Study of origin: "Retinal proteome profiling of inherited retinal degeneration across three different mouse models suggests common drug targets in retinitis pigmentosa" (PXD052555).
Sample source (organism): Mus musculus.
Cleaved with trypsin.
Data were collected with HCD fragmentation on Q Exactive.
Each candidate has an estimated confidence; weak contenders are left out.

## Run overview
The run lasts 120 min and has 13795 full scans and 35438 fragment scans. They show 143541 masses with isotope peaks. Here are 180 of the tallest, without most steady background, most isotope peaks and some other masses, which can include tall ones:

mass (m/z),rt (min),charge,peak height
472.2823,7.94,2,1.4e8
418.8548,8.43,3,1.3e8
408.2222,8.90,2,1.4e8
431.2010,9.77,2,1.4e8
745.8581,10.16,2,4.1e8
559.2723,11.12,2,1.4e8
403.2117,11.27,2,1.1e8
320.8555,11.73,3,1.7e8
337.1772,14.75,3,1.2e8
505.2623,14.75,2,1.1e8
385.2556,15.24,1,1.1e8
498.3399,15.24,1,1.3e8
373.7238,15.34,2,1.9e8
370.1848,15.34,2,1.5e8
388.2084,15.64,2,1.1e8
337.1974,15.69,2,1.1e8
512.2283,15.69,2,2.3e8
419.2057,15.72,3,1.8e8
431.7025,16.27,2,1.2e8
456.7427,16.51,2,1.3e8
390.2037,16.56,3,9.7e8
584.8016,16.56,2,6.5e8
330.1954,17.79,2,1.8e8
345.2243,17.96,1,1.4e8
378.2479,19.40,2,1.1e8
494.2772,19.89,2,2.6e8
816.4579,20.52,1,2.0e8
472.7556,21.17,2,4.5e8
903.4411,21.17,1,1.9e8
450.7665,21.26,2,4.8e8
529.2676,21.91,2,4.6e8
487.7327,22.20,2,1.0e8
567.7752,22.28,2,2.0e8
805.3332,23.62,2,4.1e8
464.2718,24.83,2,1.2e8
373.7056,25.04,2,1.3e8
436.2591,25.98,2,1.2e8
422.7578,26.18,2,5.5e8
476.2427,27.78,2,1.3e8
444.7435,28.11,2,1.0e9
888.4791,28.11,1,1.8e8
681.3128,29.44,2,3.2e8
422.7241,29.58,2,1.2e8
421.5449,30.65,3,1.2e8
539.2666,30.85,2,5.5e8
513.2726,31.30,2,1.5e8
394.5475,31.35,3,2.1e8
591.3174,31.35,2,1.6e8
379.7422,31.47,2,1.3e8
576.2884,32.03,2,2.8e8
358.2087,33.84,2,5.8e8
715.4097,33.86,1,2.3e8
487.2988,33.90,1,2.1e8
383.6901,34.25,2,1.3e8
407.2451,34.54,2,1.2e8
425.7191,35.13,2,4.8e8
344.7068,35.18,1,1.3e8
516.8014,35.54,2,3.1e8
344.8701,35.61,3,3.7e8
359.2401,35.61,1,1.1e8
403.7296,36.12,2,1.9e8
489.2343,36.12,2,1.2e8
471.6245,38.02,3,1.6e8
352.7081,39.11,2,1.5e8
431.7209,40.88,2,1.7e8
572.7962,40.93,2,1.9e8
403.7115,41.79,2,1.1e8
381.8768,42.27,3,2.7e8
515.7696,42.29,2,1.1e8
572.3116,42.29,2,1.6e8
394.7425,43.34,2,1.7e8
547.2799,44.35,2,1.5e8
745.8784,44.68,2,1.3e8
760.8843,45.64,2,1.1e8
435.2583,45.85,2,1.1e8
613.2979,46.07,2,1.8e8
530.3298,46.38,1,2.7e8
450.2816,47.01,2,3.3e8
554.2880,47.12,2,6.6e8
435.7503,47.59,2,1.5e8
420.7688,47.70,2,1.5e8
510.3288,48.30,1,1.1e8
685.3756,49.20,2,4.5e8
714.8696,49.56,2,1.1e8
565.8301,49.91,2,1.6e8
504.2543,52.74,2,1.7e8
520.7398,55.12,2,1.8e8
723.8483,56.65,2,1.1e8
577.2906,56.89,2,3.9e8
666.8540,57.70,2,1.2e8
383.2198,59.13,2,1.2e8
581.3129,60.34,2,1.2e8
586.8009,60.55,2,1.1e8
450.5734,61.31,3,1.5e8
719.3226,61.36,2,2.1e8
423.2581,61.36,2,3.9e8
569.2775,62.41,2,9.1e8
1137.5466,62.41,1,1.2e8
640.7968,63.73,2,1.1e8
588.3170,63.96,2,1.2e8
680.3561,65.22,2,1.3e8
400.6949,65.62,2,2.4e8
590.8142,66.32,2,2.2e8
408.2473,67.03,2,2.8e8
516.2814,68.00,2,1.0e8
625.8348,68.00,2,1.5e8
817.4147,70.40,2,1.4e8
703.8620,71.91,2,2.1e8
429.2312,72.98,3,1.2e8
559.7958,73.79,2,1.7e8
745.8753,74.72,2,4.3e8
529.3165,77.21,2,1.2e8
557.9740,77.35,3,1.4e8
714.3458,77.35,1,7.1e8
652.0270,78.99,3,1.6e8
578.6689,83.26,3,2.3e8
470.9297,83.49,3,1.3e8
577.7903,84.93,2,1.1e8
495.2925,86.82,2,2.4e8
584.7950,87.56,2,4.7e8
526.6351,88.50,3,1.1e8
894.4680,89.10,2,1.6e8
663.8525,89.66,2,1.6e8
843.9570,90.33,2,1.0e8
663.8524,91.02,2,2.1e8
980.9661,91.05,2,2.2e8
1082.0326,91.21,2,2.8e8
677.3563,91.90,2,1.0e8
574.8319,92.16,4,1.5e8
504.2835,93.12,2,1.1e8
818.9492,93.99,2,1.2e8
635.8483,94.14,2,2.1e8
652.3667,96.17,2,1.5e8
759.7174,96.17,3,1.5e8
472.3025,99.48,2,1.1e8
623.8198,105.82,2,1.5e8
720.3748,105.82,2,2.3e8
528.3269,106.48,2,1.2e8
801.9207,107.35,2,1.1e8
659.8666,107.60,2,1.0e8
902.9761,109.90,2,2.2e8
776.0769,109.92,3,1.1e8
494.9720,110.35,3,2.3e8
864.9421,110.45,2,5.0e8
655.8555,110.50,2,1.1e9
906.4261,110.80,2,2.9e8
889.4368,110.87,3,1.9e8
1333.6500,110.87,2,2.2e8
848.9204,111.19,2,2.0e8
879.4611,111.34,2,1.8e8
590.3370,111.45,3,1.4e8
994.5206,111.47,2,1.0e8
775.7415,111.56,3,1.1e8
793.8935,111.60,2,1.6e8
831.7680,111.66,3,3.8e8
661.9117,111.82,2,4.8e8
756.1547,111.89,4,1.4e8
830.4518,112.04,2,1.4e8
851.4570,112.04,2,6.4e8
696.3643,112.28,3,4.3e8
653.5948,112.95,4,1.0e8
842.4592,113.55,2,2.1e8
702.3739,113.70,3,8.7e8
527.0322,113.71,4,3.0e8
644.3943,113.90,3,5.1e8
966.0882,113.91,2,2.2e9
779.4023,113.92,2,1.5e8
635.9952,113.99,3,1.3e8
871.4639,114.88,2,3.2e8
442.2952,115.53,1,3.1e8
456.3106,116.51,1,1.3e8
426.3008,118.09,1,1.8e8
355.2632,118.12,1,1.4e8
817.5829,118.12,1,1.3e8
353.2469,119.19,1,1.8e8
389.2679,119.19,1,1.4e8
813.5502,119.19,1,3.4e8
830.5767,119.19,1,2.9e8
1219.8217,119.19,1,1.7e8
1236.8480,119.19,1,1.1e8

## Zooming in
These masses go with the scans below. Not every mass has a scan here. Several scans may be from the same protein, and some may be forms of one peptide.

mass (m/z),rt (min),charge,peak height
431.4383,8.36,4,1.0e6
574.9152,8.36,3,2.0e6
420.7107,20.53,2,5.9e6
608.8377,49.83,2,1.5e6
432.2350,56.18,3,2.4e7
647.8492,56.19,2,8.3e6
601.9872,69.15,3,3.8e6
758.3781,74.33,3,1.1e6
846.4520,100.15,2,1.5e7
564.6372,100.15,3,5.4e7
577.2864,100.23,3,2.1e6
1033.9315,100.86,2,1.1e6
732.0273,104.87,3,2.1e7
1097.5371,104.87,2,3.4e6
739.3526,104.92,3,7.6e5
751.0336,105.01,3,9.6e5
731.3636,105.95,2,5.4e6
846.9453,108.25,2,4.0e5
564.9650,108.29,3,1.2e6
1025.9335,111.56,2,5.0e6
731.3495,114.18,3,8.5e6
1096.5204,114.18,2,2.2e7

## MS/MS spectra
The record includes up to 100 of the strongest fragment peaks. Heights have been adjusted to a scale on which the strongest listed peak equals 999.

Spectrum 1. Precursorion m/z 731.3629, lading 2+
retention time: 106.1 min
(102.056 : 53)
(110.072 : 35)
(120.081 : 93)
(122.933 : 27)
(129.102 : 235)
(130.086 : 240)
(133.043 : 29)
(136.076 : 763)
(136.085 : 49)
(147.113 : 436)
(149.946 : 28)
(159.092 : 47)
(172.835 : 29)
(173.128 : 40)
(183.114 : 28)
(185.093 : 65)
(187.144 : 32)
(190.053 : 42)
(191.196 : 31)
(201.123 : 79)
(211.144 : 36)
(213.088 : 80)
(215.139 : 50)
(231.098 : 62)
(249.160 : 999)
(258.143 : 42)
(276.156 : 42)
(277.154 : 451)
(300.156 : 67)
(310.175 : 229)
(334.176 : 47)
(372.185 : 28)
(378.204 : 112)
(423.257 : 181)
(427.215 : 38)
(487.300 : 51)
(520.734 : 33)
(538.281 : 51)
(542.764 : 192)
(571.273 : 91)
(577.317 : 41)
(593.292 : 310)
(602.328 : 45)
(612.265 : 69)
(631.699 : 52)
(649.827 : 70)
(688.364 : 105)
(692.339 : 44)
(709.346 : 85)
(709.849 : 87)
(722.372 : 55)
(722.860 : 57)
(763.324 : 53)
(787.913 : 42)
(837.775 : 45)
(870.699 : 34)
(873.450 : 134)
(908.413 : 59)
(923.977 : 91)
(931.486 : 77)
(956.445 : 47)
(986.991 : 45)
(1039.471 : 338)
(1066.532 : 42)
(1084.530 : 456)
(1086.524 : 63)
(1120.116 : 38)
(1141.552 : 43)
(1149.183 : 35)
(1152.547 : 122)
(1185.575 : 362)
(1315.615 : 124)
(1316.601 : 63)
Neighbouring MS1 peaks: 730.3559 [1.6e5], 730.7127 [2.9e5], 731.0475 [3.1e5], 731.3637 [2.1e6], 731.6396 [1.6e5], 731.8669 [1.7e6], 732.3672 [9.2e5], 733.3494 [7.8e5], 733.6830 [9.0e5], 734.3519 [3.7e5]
Fragment assignments:
147.113 y1 +K
310.175 y2 +Y
423.257 y3 +L
538.281 y4 +D
1084.530 y9
542.764 y9²⁺
1185.575 y10 +T
593.292 y10²⁺
649.827 y11²⁺ +I
277.154 b2 +YI
378.204 b3 +T
612.265 b5 +PD[Cation:Na]
1039.471 b9
1152.547 b10 +L
1315.615 b11 +Y
129.102 y1-H2O
130.086 y1-NH3
249.160 a2
722.860 parent-NH3²⁺
187.144 IT-CO internal
215.139 IT internal
300.156 LAD internal
136.076 imm. Y
Rank 1: YITPDQLADLYK, carrying a sodium ion in place of a proton (+21.982 Da) at an undetermined site (confidence 0.90)

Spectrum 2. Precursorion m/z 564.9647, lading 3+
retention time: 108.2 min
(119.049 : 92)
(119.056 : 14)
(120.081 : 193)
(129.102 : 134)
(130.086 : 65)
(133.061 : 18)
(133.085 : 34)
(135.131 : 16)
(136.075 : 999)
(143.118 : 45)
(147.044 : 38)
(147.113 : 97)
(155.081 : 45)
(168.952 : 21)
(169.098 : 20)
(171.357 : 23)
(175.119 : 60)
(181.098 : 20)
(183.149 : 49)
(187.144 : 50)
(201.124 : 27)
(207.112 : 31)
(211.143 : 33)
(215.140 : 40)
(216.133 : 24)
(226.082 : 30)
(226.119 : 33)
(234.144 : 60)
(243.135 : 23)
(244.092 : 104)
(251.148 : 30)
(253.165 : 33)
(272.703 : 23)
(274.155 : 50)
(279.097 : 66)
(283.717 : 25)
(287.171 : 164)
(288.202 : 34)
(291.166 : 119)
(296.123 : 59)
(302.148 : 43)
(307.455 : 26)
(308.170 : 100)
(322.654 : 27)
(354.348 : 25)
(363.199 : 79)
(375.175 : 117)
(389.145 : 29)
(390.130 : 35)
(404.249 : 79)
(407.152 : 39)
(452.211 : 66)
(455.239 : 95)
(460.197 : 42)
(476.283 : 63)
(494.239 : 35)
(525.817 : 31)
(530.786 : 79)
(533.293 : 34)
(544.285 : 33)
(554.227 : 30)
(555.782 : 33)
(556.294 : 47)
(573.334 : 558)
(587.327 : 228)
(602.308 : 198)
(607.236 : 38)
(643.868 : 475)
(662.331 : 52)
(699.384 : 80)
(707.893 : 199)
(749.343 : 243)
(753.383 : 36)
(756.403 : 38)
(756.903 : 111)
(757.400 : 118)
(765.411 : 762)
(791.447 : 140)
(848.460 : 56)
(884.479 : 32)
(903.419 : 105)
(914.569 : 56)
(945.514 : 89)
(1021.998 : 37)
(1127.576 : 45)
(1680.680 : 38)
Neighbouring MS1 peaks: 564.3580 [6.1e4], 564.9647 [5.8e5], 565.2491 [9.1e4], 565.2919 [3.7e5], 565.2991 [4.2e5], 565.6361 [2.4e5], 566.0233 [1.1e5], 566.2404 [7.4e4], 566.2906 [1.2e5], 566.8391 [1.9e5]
Fragment assignments:
147.113 y1 +K
234.144 y2 +S
291.166 y3 +G
404.249 y4 +L
533.293 y5 +E
662.331 y6 +E
530.786 y9²⁺ +RIE
587.327 y10²⁺ +L
643.868 y11²⁺ +I
707.893 y12²⁺ +Q
765.411 y13²⁺ +N[Deamidated]
279.097 b2 +YN[Deamidated]
407.152 b3 +Q
129.102 y1-H2O
130.086 y1-NH3
216.133 y2-H2O
699.384 y12-NH3²⁺
756.403 y13-H2O²⁺
756.903 y13-NH3²⁺
389.145 b3-H2O
390.130 b3-NH3
215.140 IE-CO internal
243.135 IE internal
244.092 N[Deamidated]Q internal
136.075 imm. Y
757.400 y13-NH3²⁺ 13C
Rank 1: YN[Deamidated]QILRIEEELGSK (confidence 0.99)

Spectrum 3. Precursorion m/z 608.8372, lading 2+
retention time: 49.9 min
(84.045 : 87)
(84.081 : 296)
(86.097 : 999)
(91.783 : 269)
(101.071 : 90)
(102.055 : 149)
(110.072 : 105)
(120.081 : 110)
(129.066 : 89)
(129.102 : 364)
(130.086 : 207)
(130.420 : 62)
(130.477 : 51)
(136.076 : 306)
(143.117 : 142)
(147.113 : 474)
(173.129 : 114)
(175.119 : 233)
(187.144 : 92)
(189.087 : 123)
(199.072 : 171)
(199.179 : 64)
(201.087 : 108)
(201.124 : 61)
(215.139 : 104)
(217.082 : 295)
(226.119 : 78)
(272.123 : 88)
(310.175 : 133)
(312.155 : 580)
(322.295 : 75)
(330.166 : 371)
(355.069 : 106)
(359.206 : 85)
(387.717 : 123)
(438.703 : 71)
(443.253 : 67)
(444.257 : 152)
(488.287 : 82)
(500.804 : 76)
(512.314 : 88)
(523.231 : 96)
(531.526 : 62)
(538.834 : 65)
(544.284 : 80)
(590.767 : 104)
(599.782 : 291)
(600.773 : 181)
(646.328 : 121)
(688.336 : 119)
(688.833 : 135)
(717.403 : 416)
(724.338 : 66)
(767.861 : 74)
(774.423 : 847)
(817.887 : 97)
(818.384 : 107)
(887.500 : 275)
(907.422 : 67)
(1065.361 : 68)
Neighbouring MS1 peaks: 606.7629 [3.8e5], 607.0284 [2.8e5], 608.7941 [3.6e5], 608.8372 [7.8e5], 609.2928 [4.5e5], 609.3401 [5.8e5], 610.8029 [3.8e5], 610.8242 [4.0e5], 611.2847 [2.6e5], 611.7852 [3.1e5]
Fragment assignments:
147.113 y1 +K
310.175 y2 +Y
717.403 y6
359.206 y6²⁺
774.423 y7 +G
387.717 y7²⁺
887.500 y8 +L
444.257 y8²⁺
500.804 y9²⁺ +L
217.082 b2 +DT
330.166 b3 +L
443.253 b4 +L
129.102 y1-H2O
130.086 y1-NH3
199.072 b2-H2O
312.155 b3-H2O
189.087 a2
187.144 TL-CO internal
215.139 TL internal
84.081 imm. K-NH3
86.097 imm. L/I
136.076 imm. Y
Rank 1: DTLLGPGRPYK (confidence 0.99)

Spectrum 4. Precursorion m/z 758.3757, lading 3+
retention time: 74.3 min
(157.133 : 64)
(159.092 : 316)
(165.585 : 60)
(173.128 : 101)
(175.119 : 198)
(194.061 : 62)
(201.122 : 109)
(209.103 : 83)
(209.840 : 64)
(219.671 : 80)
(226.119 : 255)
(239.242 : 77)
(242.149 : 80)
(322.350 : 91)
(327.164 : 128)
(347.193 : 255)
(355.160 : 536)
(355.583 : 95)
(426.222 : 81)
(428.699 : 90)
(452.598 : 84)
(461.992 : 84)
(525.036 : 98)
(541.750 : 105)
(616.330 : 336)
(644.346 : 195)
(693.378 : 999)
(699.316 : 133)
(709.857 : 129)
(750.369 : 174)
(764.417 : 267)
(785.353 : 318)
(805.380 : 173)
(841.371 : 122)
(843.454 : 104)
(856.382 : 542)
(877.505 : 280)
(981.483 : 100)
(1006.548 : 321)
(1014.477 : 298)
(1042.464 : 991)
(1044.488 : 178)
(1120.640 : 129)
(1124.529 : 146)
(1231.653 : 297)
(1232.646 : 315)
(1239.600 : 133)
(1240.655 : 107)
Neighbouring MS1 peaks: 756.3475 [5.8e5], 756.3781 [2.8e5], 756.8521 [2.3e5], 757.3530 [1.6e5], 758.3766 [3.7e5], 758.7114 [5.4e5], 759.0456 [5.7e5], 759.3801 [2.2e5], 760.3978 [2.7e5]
Fragment assignments:
175.119 y1 +R
426.222 y3 +HN
693.378 y6 +PIG
347.193 y6²⁺
764.417 y7 +A
877.505 y8 +L
1006.548 y9 +E
1231.653 y11 +PQ
616.330 y11²⁺
785.353 b7
856.382 b8 +A
428.699 b8²⁺
1042.464 b9 +W
1014.477 a9
226.119 PQ internal
355.160 PQE internal
159.092 imm. W
1232.646 y11 13C
Rank 1: RNNPSTDAWPQELAPIGHNR (confidence 0.90)

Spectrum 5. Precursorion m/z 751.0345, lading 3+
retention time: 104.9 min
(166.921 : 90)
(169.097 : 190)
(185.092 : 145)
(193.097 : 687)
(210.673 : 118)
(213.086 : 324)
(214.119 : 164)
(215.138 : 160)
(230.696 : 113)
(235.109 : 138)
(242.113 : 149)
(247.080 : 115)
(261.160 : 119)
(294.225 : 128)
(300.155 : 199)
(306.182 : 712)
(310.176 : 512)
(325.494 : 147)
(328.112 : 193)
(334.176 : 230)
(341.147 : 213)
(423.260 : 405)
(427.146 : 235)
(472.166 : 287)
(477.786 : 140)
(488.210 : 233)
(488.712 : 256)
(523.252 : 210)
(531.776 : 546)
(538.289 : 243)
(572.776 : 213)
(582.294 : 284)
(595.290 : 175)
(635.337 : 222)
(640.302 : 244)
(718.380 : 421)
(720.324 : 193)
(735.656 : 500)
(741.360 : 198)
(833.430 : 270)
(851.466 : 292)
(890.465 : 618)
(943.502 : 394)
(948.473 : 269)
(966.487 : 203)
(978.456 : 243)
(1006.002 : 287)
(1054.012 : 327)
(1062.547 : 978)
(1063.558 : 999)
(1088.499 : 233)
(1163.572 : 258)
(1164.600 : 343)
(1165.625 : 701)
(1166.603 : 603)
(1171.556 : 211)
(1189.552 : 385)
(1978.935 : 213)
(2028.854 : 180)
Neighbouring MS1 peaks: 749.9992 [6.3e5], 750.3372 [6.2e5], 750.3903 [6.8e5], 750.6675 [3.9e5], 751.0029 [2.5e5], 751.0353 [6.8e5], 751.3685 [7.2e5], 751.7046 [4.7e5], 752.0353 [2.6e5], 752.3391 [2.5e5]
Relative to scan 1, this peptide measures about 789.37 Da heavier. Recurring here: scan 1's y2, y3 and y4.
Fragment assignments:
310.176 y2 +YK
423.260 y3 +L
538.289 y4 +D
1062.547 y9
531.776 y9²⁺
582.294 y10²⁺ +T
890.465 y15²⁺
1054.012 y18²⁺ +PDD
242.113 b2 +[Carbamidomethyl]-SP
472.166 b4 +DD
488.210 b8²⁺
1088.499 b9 +I
1189.552 b10 +T
833.430 y7-NH3
948.473 y8-NH3
214.119 a2
300.155 LAD internal
328.112 PDD internal
341.147 PDQ internal
488.712 b8²⁺ 13C
1063.558 y9 13C
Rank 1: [Carbamidomethyl]-SPDDPSRYITPDQLADLYK (confidence 0.75); alternatively something else (confidence 0.25)

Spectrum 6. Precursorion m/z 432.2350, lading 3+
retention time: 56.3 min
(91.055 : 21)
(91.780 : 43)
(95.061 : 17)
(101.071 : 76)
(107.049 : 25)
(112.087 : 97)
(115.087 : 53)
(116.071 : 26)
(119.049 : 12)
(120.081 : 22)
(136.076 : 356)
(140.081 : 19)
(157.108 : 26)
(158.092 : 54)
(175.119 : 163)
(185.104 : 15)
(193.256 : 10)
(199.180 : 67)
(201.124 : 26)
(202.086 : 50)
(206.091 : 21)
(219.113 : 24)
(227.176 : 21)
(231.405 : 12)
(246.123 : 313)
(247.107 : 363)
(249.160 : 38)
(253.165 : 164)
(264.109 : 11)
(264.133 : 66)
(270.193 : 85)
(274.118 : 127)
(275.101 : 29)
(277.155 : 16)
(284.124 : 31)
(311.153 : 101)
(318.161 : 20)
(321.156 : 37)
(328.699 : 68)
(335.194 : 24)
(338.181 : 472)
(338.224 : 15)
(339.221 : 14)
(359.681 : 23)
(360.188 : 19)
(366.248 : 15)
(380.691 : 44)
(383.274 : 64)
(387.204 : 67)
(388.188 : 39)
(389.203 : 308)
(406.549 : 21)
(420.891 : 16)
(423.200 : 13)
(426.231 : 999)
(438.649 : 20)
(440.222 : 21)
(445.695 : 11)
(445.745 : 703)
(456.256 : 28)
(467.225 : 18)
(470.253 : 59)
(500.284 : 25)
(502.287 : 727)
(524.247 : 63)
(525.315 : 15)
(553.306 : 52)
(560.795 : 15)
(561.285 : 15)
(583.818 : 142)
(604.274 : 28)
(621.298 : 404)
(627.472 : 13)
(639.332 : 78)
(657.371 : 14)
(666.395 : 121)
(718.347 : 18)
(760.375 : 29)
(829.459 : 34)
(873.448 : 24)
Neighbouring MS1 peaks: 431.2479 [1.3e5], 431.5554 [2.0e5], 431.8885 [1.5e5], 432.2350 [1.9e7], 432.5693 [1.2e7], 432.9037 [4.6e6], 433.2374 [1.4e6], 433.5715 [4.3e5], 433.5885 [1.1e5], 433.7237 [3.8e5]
Fragment assignments:
175.119 y1 +R
338.181 y2 +Y
467.225 y3 +E
524.247 y4 +G
621.298 y5 +P
311.153 y5²⁺
389.203 y6²⁺ +R
445.745 y7²⁺ +L
502.287 y8²⁺ +L
335.194 y8³⁺
583.818 y9²⁺ +Y
560.795 b9²⁺
157.108 y1-H2O
158.092 y1-NH3
321.156 y2-NH3
604.274 y5-NH3
760.375 y6-NH3
380.691 y6-NH3²⁺
873.448 y7-NH3
274.118 b2-H2O
275.101 b2-NH3
387.204 b3-H2O
388.188 b3-NH3
500.284 b4-H2O
657.371 b5-NH3
328.699 b5-H2O²⁺
470.253 b8-H2O²⁺
101.071 a1
264.133 a2
426.231 parent-H2O³⁺
199.180 LL-CO internal
227.176 LL internal
249.160 YL-CO internal
270.193 LR internal
277.155 YL internal
284.124 PGE internal
383.274 LLR internal
440.222 RPGE internal
112.087 imm. R-NH3
136.076 imm. Y
Rank 1: QYLLRPGEYR (confidence 0.99)

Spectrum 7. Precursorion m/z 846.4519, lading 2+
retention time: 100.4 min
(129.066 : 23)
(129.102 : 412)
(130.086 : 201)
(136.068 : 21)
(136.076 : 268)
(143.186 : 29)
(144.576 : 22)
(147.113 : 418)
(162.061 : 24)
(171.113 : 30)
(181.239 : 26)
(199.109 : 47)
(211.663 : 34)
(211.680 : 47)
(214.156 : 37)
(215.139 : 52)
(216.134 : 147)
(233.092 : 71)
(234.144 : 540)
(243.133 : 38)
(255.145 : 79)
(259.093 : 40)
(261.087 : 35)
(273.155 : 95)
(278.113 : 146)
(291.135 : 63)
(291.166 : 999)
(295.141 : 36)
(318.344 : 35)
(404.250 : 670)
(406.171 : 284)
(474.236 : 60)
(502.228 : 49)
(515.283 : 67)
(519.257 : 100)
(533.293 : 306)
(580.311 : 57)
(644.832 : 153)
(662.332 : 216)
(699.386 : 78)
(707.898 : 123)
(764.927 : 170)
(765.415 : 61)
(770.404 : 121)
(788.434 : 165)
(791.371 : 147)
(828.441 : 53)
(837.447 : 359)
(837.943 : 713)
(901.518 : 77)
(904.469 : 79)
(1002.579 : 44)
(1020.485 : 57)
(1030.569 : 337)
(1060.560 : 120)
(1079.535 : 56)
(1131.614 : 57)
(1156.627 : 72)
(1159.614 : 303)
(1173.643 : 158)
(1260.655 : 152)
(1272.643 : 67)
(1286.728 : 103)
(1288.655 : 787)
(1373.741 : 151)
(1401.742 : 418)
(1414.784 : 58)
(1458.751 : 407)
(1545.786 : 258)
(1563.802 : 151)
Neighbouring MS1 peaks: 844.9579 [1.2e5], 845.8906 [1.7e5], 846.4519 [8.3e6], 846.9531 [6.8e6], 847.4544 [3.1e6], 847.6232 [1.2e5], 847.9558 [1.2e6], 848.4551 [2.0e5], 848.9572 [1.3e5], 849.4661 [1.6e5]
Relative to scan 2, this peptide measures about 0.98 Da lighter. The peaks in common include scan 2's y1, y2, y3, y4, y5, y6 and y12²⁺. Moved by the same mass, divided by the ion's charge: scan 2's b2 to 278.113, b3 to 406.171, y13²⁺ to 764.927.
Fragment assignments:
147.113 y1 +K
234.144 y2 +S
291.166 y3 +G
404.250 y4 +L
533.293 y5 +E
662.332 y6 +E
791.371 y7 +E
904.469 y8 +I
1060.560 y9 +R
1173.643 y10 +L
1286.728 y11 +I
1414.784 y12 +Q
707.898 y12²⁺
764.927 y13²⁺ +N
278.113 b2 +YN
406.171 b3 +Q
519.257 b4 +I
788.434 b6 +LR
901.518 b7 +I
1030.569 b8 +E
1159.614 b9 +E
580.311 b9²⁺
1288.655 b10 +E
644.832 b10²⁺
1401.742 b11 +L
1458.751 b12 +G
1545.786 b13 +S
129.102 y1-H2O
130.086 y1-NH3
216.134 y2-H2O
273.155 y3-H2O
515.283 y5-H2O
1156.627 y10-NH3
699.386 y12-NH3²⁺
261.087 b2-NH3
502.228 b4-NH3
1002.579 a8
1131.614 a9
1260.655 a10
1373.741 a11
837.447 parent-H2O²⁺
837.943 parent-NH3²⁺
171.113 LG internal
215.139 IE-CO internal
243.133 IE internal
259.093 EE internal
136.076 imm. Y
Rank 1: YNQILRIEEELGSK (confidence 0.99)

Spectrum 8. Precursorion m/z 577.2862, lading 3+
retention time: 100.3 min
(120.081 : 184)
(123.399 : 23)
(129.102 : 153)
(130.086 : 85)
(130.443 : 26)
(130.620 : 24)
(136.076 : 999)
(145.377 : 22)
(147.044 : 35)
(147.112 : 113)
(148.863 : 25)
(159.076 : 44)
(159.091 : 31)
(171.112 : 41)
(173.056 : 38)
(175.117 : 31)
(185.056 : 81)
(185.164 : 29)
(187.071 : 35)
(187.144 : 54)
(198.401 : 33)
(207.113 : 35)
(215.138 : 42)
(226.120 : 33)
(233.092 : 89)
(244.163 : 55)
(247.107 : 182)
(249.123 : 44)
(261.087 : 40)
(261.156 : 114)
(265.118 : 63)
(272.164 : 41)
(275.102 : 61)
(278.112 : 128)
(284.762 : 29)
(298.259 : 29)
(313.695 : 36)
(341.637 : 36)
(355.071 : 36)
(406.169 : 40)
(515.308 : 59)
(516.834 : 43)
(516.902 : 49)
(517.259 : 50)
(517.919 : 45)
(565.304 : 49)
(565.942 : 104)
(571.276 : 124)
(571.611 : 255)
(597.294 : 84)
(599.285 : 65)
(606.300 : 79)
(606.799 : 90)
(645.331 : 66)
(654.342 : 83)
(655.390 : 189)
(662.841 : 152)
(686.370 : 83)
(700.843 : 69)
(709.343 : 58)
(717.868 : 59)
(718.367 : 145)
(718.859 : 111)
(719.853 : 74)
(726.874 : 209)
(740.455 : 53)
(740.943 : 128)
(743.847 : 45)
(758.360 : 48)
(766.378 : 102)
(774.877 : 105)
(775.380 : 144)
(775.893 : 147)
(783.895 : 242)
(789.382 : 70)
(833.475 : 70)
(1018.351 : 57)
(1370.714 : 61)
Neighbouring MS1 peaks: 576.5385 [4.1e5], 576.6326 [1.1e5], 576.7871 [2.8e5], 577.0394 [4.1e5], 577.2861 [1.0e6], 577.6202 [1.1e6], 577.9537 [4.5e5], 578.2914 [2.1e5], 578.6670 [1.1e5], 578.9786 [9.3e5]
Fragment assignments:
147.112 y1 +K
606.300 y10²⁺
662.841 y11²⁺ +I
726.874 y12²⁺ +Q
783.895 y13²⁺ +N
278.112 b2 +YN
406.169 b3 +Q
599.285 b9²⁺
129.102 y1-H2O
130.086 y1-NH3
597.294 y10-H2O²⁺
654.342 y11-NH3²⁺
717.868 y12-H2O²⁺
718.367 y12-NH3²⁺
774.877 y13-H2O²⁺
775.380 y13-NH3²⁺
261.087 b2-NH3
571.276 parent-H2O³⁺
571.611 parent-NH3³⁺
171.112 LG internal
136.076 imm. Y
606.799 y10²⁺ 13C
Rank 1: YNQILRIEEELGSK with a calcium ion in place of two protons (+37.947 Da); the site is not settled (confidence 0.40); alternatively something else (confidence 0.60)

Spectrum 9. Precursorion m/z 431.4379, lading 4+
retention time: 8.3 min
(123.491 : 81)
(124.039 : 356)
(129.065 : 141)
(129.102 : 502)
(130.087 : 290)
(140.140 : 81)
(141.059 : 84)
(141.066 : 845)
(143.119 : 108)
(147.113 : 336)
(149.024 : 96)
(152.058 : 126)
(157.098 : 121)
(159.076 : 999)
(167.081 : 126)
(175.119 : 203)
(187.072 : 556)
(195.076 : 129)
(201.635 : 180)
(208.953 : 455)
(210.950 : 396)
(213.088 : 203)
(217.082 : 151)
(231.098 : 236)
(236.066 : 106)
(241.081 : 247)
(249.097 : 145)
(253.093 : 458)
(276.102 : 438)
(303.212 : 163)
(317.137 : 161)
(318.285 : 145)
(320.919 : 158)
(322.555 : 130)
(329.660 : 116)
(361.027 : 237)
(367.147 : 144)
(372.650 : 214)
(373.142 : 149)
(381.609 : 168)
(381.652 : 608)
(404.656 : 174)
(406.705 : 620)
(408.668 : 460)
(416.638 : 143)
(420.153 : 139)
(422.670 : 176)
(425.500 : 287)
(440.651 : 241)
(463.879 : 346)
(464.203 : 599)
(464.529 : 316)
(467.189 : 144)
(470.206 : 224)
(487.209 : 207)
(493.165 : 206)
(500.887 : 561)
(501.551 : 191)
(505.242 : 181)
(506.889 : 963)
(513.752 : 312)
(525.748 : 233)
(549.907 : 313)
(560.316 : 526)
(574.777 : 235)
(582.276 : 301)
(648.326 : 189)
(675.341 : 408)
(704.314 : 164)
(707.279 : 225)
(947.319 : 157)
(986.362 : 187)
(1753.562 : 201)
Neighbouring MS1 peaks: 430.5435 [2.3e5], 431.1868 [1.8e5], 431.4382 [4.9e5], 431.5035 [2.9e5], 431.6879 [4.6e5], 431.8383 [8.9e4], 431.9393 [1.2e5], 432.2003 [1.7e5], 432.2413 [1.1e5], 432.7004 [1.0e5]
Fragment assignments:
147.113 y1 +K
303.212 y2 +R
560.316 y4 +QE
675.341 y5 +D
406.705 y6²⁺ +H
513.752 y8²⁺ +VD
582.276 y9²⁺ +H
704.314 y11²⁺ +ED
187.072 b2 +GE
129.102 y1-H2O
130.087 y1-NH3
329.660 y5-NH3²⁺
505.242 y8-NH3²⁺
159.076 a2
467.189 DHVD internal
Rank 1: GEEEDHVDHDQERK (confidence 0.99)

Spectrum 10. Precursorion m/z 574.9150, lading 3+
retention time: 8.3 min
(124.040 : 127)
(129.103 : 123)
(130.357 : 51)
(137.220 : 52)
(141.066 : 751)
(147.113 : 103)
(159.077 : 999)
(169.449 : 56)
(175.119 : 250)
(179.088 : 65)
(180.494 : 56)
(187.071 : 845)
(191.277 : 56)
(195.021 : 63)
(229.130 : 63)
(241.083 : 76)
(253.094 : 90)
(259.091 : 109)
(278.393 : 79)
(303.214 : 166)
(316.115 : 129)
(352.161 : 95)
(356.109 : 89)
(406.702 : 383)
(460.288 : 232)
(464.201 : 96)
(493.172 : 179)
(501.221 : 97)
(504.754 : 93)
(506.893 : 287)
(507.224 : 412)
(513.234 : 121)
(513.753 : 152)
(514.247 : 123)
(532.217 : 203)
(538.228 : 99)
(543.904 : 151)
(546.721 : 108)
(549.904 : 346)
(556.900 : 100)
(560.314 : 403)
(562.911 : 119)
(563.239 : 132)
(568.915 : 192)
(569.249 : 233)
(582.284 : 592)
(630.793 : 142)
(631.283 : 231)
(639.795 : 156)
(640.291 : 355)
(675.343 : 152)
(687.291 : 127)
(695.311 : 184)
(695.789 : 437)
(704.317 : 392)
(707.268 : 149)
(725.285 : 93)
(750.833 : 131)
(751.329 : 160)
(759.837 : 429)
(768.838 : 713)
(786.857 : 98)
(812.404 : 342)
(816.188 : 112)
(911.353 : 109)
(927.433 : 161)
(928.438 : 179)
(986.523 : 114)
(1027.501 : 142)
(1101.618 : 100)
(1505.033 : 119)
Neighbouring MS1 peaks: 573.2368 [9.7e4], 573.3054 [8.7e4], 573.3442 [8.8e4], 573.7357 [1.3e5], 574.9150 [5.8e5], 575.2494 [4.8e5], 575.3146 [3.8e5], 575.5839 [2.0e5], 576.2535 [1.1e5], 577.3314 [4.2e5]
The same neutral mass as scan 9, in a different charge state and at about the same time. The peaks in common include that scan's y1, y2, y4, y5, y6²⁺, y8²⁺, y9²⁺ and y11²⁺.
Fragment assignments:
147.113 y1 +K
303.214 y2 +R
560.314 y4 +QE
675.343 y5 +D
812.404 y6 +H
406.702 y6²⁺
927.433 y7 +D
513.753 y8²⁺ +V
582.284 y9²⁺ +H
639.795 y10²⁺ +D
704.317 y11²⁺ +E
768.838 y12²⁺ +E
187.071 b2 +GE
316.115 b3 +E
129.103 y1-H2O
630.793 y10-H2O²⁺
631.283 y10-NH3²⁺
695.311 y11-H2O²⁺
759.837 y12-H2O²⁺
159.077 a2
568.915 parent-H2O³⁺
241.083 EE-H2O internal
253.094 DH internal
259.091 EE internal
352.161 DHV internal
569.249 parent-H2O³⁺ 13C
928.438 y7 13C
Rank 1: GEEEDHVDHDQERK (confidence 0.99)

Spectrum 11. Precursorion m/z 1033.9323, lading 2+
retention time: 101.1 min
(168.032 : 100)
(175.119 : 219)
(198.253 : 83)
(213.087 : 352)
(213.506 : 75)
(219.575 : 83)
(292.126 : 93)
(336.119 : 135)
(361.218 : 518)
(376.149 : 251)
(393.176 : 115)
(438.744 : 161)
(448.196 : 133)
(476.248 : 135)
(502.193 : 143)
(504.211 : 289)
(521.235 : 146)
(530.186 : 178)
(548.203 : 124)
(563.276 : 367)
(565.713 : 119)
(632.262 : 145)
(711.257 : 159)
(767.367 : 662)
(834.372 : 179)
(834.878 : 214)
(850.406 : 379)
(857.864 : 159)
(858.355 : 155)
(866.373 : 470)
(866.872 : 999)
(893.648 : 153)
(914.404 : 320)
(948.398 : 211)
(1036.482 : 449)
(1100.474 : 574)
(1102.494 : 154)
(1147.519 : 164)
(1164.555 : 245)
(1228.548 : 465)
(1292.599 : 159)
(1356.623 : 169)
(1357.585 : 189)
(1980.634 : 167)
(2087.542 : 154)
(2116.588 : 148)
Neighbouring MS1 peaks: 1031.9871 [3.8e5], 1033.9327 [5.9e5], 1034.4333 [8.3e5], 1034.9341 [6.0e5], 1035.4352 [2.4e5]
Fragment assignments:
175.119 y1 +R
361.218 y3 +SV
476.248 y4 +D
563.276 y5 +S
767.367 y7 +GF
914.404 y8 +M[Oxidation]
1100.474 y9 +W
1228.548 y10 +Q
1356.623 y11 +Q
866.373 y14²⁺ +PDY
336.119 b3 +GDY
548.203 b5 +PD
711.257 b6 +Y
850.406 y8-CH4SO
1036.482 y9-CH4SO
1292.599 y11-CH4SO
834.372 y14-CH4SO²⁺
857.864 y14-NH3²⁺
530.186 b5-H2O
213.087 PD internal
292.126 YQ internal
376.149 DYP internal
504.211 PDYQ internal
834.878 y14-CH4SO²⁺ 13C
Rank 1: GDYPDYQQWM[Oxidation]GFSDSVR (confidence 0.99)

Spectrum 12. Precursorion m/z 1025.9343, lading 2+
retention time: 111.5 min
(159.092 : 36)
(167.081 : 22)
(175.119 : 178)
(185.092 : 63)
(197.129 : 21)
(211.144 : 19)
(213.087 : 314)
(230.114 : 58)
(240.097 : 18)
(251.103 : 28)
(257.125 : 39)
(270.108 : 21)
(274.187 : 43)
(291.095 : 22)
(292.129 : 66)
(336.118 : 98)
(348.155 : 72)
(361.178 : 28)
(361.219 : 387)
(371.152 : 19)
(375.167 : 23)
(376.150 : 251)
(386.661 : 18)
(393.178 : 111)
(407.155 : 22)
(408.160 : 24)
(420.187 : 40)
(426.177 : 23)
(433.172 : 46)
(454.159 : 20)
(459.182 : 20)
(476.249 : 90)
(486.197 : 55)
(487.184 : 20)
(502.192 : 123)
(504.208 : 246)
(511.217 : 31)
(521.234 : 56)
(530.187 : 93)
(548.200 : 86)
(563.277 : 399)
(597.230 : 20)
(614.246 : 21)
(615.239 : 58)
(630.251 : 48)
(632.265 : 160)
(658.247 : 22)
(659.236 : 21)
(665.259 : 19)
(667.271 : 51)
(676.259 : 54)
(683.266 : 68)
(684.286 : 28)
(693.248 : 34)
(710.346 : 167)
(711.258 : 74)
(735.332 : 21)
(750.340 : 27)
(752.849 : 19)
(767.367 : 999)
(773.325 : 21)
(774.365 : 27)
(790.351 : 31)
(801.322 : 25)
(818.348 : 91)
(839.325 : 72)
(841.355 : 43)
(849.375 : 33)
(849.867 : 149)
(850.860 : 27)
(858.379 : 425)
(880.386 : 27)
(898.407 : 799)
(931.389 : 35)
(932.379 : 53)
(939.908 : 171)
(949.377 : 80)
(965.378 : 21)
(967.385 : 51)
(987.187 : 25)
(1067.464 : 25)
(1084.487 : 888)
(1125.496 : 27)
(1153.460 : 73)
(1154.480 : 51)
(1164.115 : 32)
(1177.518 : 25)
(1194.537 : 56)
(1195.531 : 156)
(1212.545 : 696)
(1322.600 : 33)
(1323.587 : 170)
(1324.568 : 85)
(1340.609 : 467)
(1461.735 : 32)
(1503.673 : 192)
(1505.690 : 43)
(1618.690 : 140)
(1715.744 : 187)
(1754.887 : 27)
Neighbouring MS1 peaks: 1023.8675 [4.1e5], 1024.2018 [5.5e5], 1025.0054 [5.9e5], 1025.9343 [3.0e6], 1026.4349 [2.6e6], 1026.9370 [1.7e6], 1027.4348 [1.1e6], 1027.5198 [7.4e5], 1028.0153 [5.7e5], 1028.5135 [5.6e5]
Relative to scan 11, the neutral mass is about 16.00 Da lighter. Recurring here: that scan's b3, b5, b6, y1, y3, y4, y5 and y7. Moved by the same mass, divided by the ion's charge: scan 11's y8 to 898.407, y9 to 1084.487, y10 to 1212.545, y11 to 1340.609, y14²⁺ to 858.379.
Fragment assignments:
175.119 y1 +R
274.187 y2 +V
361.219 y3 +S
476.249 y4 +D
563.277 y5 +S
710.346 y6 +F
767.367 y7 +G
898.407 y8 +M
1084.487 y9 +W
1212.545 y10 +Q
1340.609 y11 +Q
1503.673 y12 +Y
1618.690 y13 +D
1715.744 y14 +P
858.379 y14²⁺
939.908 y15²⁺ +Y
336.118 b3 +GDY
433.172 b4 +P
548.200 b5 +D
711.258 b6 +Y
839.325 b7 +Q
967.385 b8 +Q
1153.460 b9 +W
750.340 y7-NH3
1067.464 y9-NH3
1194.537 y10-H2O
1195.531 y10-NH3
1322.600 y11-H2O
1323.587 y11-NH3
849.375 y14-H2O²⁺
849.867 y14-NH3²⁺
931.389 y15-NH3²⁺
530.187 b5-H2O
693.248 b6-H2O
949.377 b8-H2O
683.266 a6
185.092 PD-CO internal
213.087 PD internal
257.125 QQ internal
292.129 YQ internal
376.150 DYP internal
407.155 DYQ internal
420.187 YQQ internal
504.208 PDYQ internal
632.265 PDYQQ internal
818.348 PDYQQW internal
159.092 imm. W
Rank 1: GDYPDYQQWMGFSDSVR (confidence 0.99)

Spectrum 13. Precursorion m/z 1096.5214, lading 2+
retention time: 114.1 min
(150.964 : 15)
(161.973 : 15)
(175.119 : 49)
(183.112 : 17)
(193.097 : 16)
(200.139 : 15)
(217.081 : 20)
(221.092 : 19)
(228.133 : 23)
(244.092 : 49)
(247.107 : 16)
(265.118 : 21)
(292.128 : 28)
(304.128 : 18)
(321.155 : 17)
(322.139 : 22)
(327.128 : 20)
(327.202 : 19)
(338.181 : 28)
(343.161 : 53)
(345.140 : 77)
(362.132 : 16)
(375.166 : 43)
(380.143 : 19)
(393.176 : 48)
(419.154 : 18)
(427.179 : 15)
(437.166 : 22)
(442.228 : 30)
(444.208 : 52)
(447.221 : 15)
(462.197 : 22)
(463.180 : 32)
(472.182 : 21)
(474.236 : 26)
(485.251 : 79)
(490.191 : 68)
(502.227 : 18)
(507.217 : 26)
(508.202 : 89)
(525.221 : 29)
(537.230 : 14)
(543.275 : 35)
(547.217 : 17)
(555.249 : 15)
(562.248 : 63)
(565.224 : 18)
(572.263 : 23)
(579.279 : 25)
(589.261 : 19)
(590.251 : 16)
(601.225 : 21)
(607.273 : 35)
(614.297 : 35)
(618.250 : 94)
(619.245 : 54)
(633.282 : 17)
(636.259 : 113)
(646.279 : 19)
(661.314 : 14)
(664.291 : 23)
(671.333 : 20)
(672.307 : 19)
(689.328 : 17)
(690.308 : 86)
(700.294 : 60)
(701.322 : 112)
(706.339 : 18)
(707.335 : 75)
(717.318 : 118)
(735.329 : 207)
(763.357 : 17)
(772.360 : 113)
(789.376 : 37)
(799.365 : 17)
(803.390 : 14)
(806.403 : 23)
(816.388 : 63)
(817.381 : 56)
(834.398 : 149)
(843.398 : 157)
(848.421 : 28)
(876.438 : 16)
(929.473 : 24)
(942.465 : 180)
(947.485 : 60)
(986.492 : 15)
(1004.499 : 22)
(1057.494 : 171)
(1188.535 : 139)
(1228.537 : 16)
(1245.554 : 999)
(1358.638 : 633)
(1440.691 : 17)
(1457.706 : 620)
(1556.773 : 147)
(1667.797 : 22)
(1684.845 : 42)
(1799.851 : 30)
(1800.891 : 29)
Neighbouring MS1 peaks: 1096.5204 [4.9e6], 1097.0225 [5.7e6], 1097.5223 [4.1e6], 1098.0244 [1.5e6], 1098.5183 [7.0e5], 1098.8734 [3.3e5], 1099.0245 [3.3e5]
Fragment assignments:
175.119 y1 +R
338.181 y2 +Y
485.251 y3 +F
614.297 y4 +E
701.322 y5 +S
772.360 y6 +A
843.398 y7 +A
942.465 y8 +V
1057.494 y9 +D
1188.535 y10 +M
1245.554 y11 +G
1358.638 y12 +I
1457.706 y13 +V
1556.773 y14 +V
1684.845 y15 +Q
1799.851 y16 +D
292.128 b3 +AGY
393.176 b4 +T
508.202 b5 +D
636.259 b6 +Q
735.329 b7 +V
834.398 b8 +V
947.485 b9 +I
1004.499 b10 +G
321.155 y2-NH3
1228.537 y11-NH3
1440.691 y13-NH3
1667.797 y15-NH3
375.166 b4-H2O
490.191 b5-H2O
618.250 b6-H2O
717.318 b7-H2O
816.388 b8-H2O
929.473 b9-H2O
986.492 b10-H2O
707.335 a7
806.403 a8
193.097 GY-CO internal
200.139 QV-CO internal
217.081 TD internal
221.092 GY internal
228.133 QV internal
244.092 DQ internal
247.107 YT-H2O internal
265.118 YT internal
304.128 GYT-H2O internal
322.139 GYT internal
327.128 TDQ-H2O internal
327.202 QVV internal
343.161 DQV internal
345.140 TDQ internal
362.132 YTD-H2O internal
380.143 YTD internal
437.166 GYTD internal
442.228 DQVV internal
444.208 TDQV internal
Rank 1: AGYTDQVVIGMDVAASEFYR (confidence 0.99)

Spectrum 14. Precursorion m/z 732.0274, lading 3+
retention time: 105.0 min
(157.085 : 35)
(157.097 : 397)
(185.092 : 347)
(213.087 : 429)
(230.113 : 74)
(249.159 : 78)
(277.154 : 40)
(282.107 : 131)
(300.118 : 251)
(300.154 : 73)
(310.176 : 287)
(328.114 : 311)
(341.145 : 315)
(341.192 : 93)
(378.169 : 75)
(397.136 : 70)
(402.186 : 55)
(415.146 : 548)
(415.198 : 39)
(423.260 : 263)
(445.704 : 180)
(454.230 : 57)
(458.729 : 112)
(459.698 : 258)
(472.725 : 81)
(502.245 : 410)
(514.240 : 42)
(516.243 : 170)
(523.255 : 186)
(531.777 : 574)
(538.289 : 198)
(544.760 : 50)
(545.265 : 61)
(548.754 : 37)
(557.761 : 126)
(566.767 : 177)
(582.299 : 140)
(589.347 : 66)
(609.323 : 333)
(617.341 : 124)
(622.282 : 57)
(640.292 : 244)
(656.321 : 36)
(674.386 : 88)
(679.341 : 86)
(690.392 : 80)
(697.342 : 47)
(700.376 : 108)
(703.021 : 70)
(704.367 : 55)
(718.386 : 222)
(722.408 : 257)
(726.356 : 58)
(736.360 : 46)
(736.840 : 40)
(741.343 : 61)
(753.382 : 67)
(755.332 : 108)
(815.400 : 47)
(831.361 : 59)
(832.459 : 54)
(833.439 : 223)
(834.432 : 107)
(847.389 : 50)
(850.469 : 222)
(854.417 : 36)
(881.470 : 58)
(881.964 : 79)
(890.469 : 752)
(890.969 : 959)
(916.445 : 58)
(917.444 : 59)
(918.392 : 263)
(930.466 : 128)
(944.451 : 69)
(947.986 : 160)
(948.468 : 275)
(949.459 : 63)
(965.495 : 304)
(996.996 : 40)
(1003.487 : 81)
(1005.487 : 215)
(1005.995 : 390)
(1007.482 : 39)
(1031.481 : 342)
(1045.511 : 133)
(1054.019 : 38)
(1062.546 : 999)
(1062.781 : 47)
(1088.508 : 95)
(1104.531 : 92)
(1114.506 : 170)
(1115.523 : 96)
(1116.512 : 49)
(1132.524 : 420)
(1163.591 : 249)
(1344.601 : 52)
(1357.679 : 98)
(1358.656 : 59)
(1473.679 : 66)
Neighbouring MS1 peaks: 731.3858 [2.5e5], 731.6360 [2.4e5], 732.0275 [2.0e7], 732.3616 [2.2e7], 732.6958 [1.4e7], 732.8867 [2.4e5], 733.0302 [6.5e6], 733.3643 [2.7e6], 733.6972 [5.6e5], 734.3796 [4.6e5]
Against scan 1, the neutral mass is about 732.35 Da heavier. The peaks in common include scan 1's y2, y3 and y4. Shifted by that mass: scan 1's b5 to 1344.601 (b12 here).
Fragment assignments:
310.176 y2 +YK
423.260 y3 +L
538.289 y4 +D
609.323 y5 +A
722.408 y6 +L
850.469 y7 +Q
965.495 y8 +D
1062.546 y9 +P
531.777 y9²⁺
1163.591 y10 +T
582.299 y10²⁺
890.469 y15²⁺
947.986 y16²⁺ +D
1005.487 y17²⁺ +D
1054.019 y18²⁺ +P
703.021 y18³⁺
185.092 b2 +SP
300.118 b3 +D
415.146 b4 +D
755.332 b7 +PSR
378.169 b7²⁺
918.392 b8 +Y
459.698 b8²⁺
1031.481 b9 +I
516.243 b9²⁺
1132.524 b10 +T
566.767 b10²⁺
1344.601 b12 +PD
736.840 b13²⁺ +Q
832.459 y7-H2O
833.439 y7-NH3
948.468 y8-NH3
1045.511 y9-NH3
881.470 y15-H2O²⁺
282.107 b3-H2O
397.136 b4-H2O
1114.506 b10-H2O
557.761 b10-H2O²⁺
157.097 a2
1003.487 a9
1104.531 a10
726.356 parent-NH3³⁺
213.087 PD internal
249.159 YI-CO internal
277.154 YI internal
300.154 LAD internal
328.114 PDD internal
341.145 PDQ internal
341.192 PSR internal
454.230 PDQL internal
617.341 PSRYI internal
640.292 PDQLAD internal
718.386 PSRYIT internal
881.964 y15-H2O²⁺ 13C
890.969 y15²⁺ 13C
1005.995 y17²⁺ 13C
Rank 1: SPDDPSRYITPDQLADLYK (confidence 0.99)

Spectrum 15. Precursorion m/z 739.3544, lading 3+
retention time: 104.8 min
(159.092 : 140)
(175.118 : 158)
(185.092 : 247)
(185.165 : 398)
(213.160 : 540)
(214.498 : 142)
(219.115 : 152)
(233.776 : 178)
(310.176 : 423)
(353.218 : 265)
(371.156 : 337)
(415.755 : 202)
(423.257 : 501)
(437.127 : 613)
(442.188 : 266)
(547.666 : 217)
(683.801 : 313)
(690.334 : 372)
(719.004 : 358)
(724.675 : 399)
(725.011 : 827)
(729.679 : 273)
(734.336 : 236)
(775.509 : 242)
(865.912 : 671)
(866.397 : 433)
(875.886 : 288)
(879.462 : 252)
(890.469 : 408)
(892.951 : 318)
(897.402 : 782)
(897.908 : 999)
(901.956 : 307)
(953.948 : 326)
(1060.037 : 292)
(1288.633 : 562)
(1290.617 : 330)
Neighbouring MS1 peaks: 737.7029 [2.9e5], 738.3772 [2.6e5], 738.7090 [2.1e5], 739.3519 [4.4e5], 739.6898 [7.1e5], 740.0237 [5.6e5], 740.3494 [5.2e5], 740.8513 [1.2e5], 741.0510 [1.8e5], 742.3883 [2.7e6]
Fragment assignments:
310.176 y2 +YK
423.257 y3 +L
890.469 y15²⁺
185.092 b2 +SP
437.127 b4 +D[Cation:Na]D
683.801 b12²⁺
897.402 b16²⁺
953.948 b17²⁺ +L
897.908 b16²⁺ 13C
Rank 1: SPDDPSRYITPDQLADLYK + a sodium ion in place of a proton (+21.982 Da) (site open) (confidence 0.40); alternatively something else (confidence 0.60)

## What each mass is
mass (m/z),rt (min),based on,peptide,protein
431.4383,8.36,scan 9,GEEEDHVDHDQERK,Ap3d1
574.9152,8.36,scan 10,GEEEDHVDHDQERK,Ap3d1
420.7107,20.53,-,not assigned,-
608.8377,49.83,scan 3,DTLLGPGRPYK,Dct
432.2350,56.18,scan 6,QYLLRPGEYR,Crygd (or a close relative)
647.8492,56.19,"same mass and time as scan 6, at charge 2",QYLLRPGEYR,Crygd (or a close relative)
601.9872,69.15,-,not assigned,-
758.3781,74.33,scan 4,RNNPSTDAWPQELAPIGHNR,Dct
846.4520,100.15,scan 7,YNQILRIEEELGSK,Eno1
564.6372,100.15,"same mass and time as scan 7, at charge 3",YNQILRIEEELGSK,Eno1
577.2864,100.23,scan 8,YNQILRIEEELGSK with a calcium ion in place of two protons (+37.947 Da) (unlocalised) (only a guess),"Eno1, if the peptide is right"
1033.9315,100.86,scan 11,GDYPDYQQWM[Oxidation]GFSDSVR,Crygd (or a close relative)
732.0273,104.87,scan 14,SPDDPSRYITPDQLADLYK,Eno1
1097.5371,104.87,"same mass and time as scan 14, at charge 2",SPDDPSRYITPDQLADLYK,Eno1
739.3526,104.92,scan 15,SPDDPSRYITPDQLADLYK + a sodium ion in place of a proton (+21.982 Da) (site open) (only a guess),"Eno1, if the peptide is right"
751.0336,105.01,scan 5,[Carbamidomethyl]-SPDDPSRYITPDQLADLYK (uncertain),"Eno1, if the peptide is right"
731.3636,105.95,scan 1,"YITPDQLADLYK plus a sodium ion in place of a proton (+21.982 Da), site not determined",Eno1
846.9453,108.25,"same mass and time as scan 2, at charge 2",YN[Deamidated]QILRIEEELGSK,Eno1
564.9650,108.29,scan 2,YN[Deamidated]QILRIEEELGSK,Eno1
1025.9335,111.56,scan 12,GDYPDYQQWMGFSDSVR,Crygd (or a close relative)
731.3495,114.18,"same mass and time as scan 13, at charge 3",AGYTDQVVIGMDVAASEFYR,Eno1
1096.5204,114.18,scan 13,AGYTDQVVIGMDVAASEFYR,Eno1

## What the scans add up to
- Scans 1, 2, 7, 13 and 14: 4 peptides of Alpha-enolase (Eno1, P17182). These scans cover residues 234-253, 263-281 and 407-420 of its 434 residues. Scans 5, 8 and 15 may belong here too.
- Scans 3 and 4: 2 peptides of L-dopachrome tautomerase (Dct, P29812). These scans cover residues 195-205 and 409-428 of its 517 residues.
- Scans 6, 11 and 12: 2 peptides of Gamma-crystallin D (Crygd, P04342). These scans cover residues 61-77 and 143-152 of its 174 residues. Each could also come from a close relative.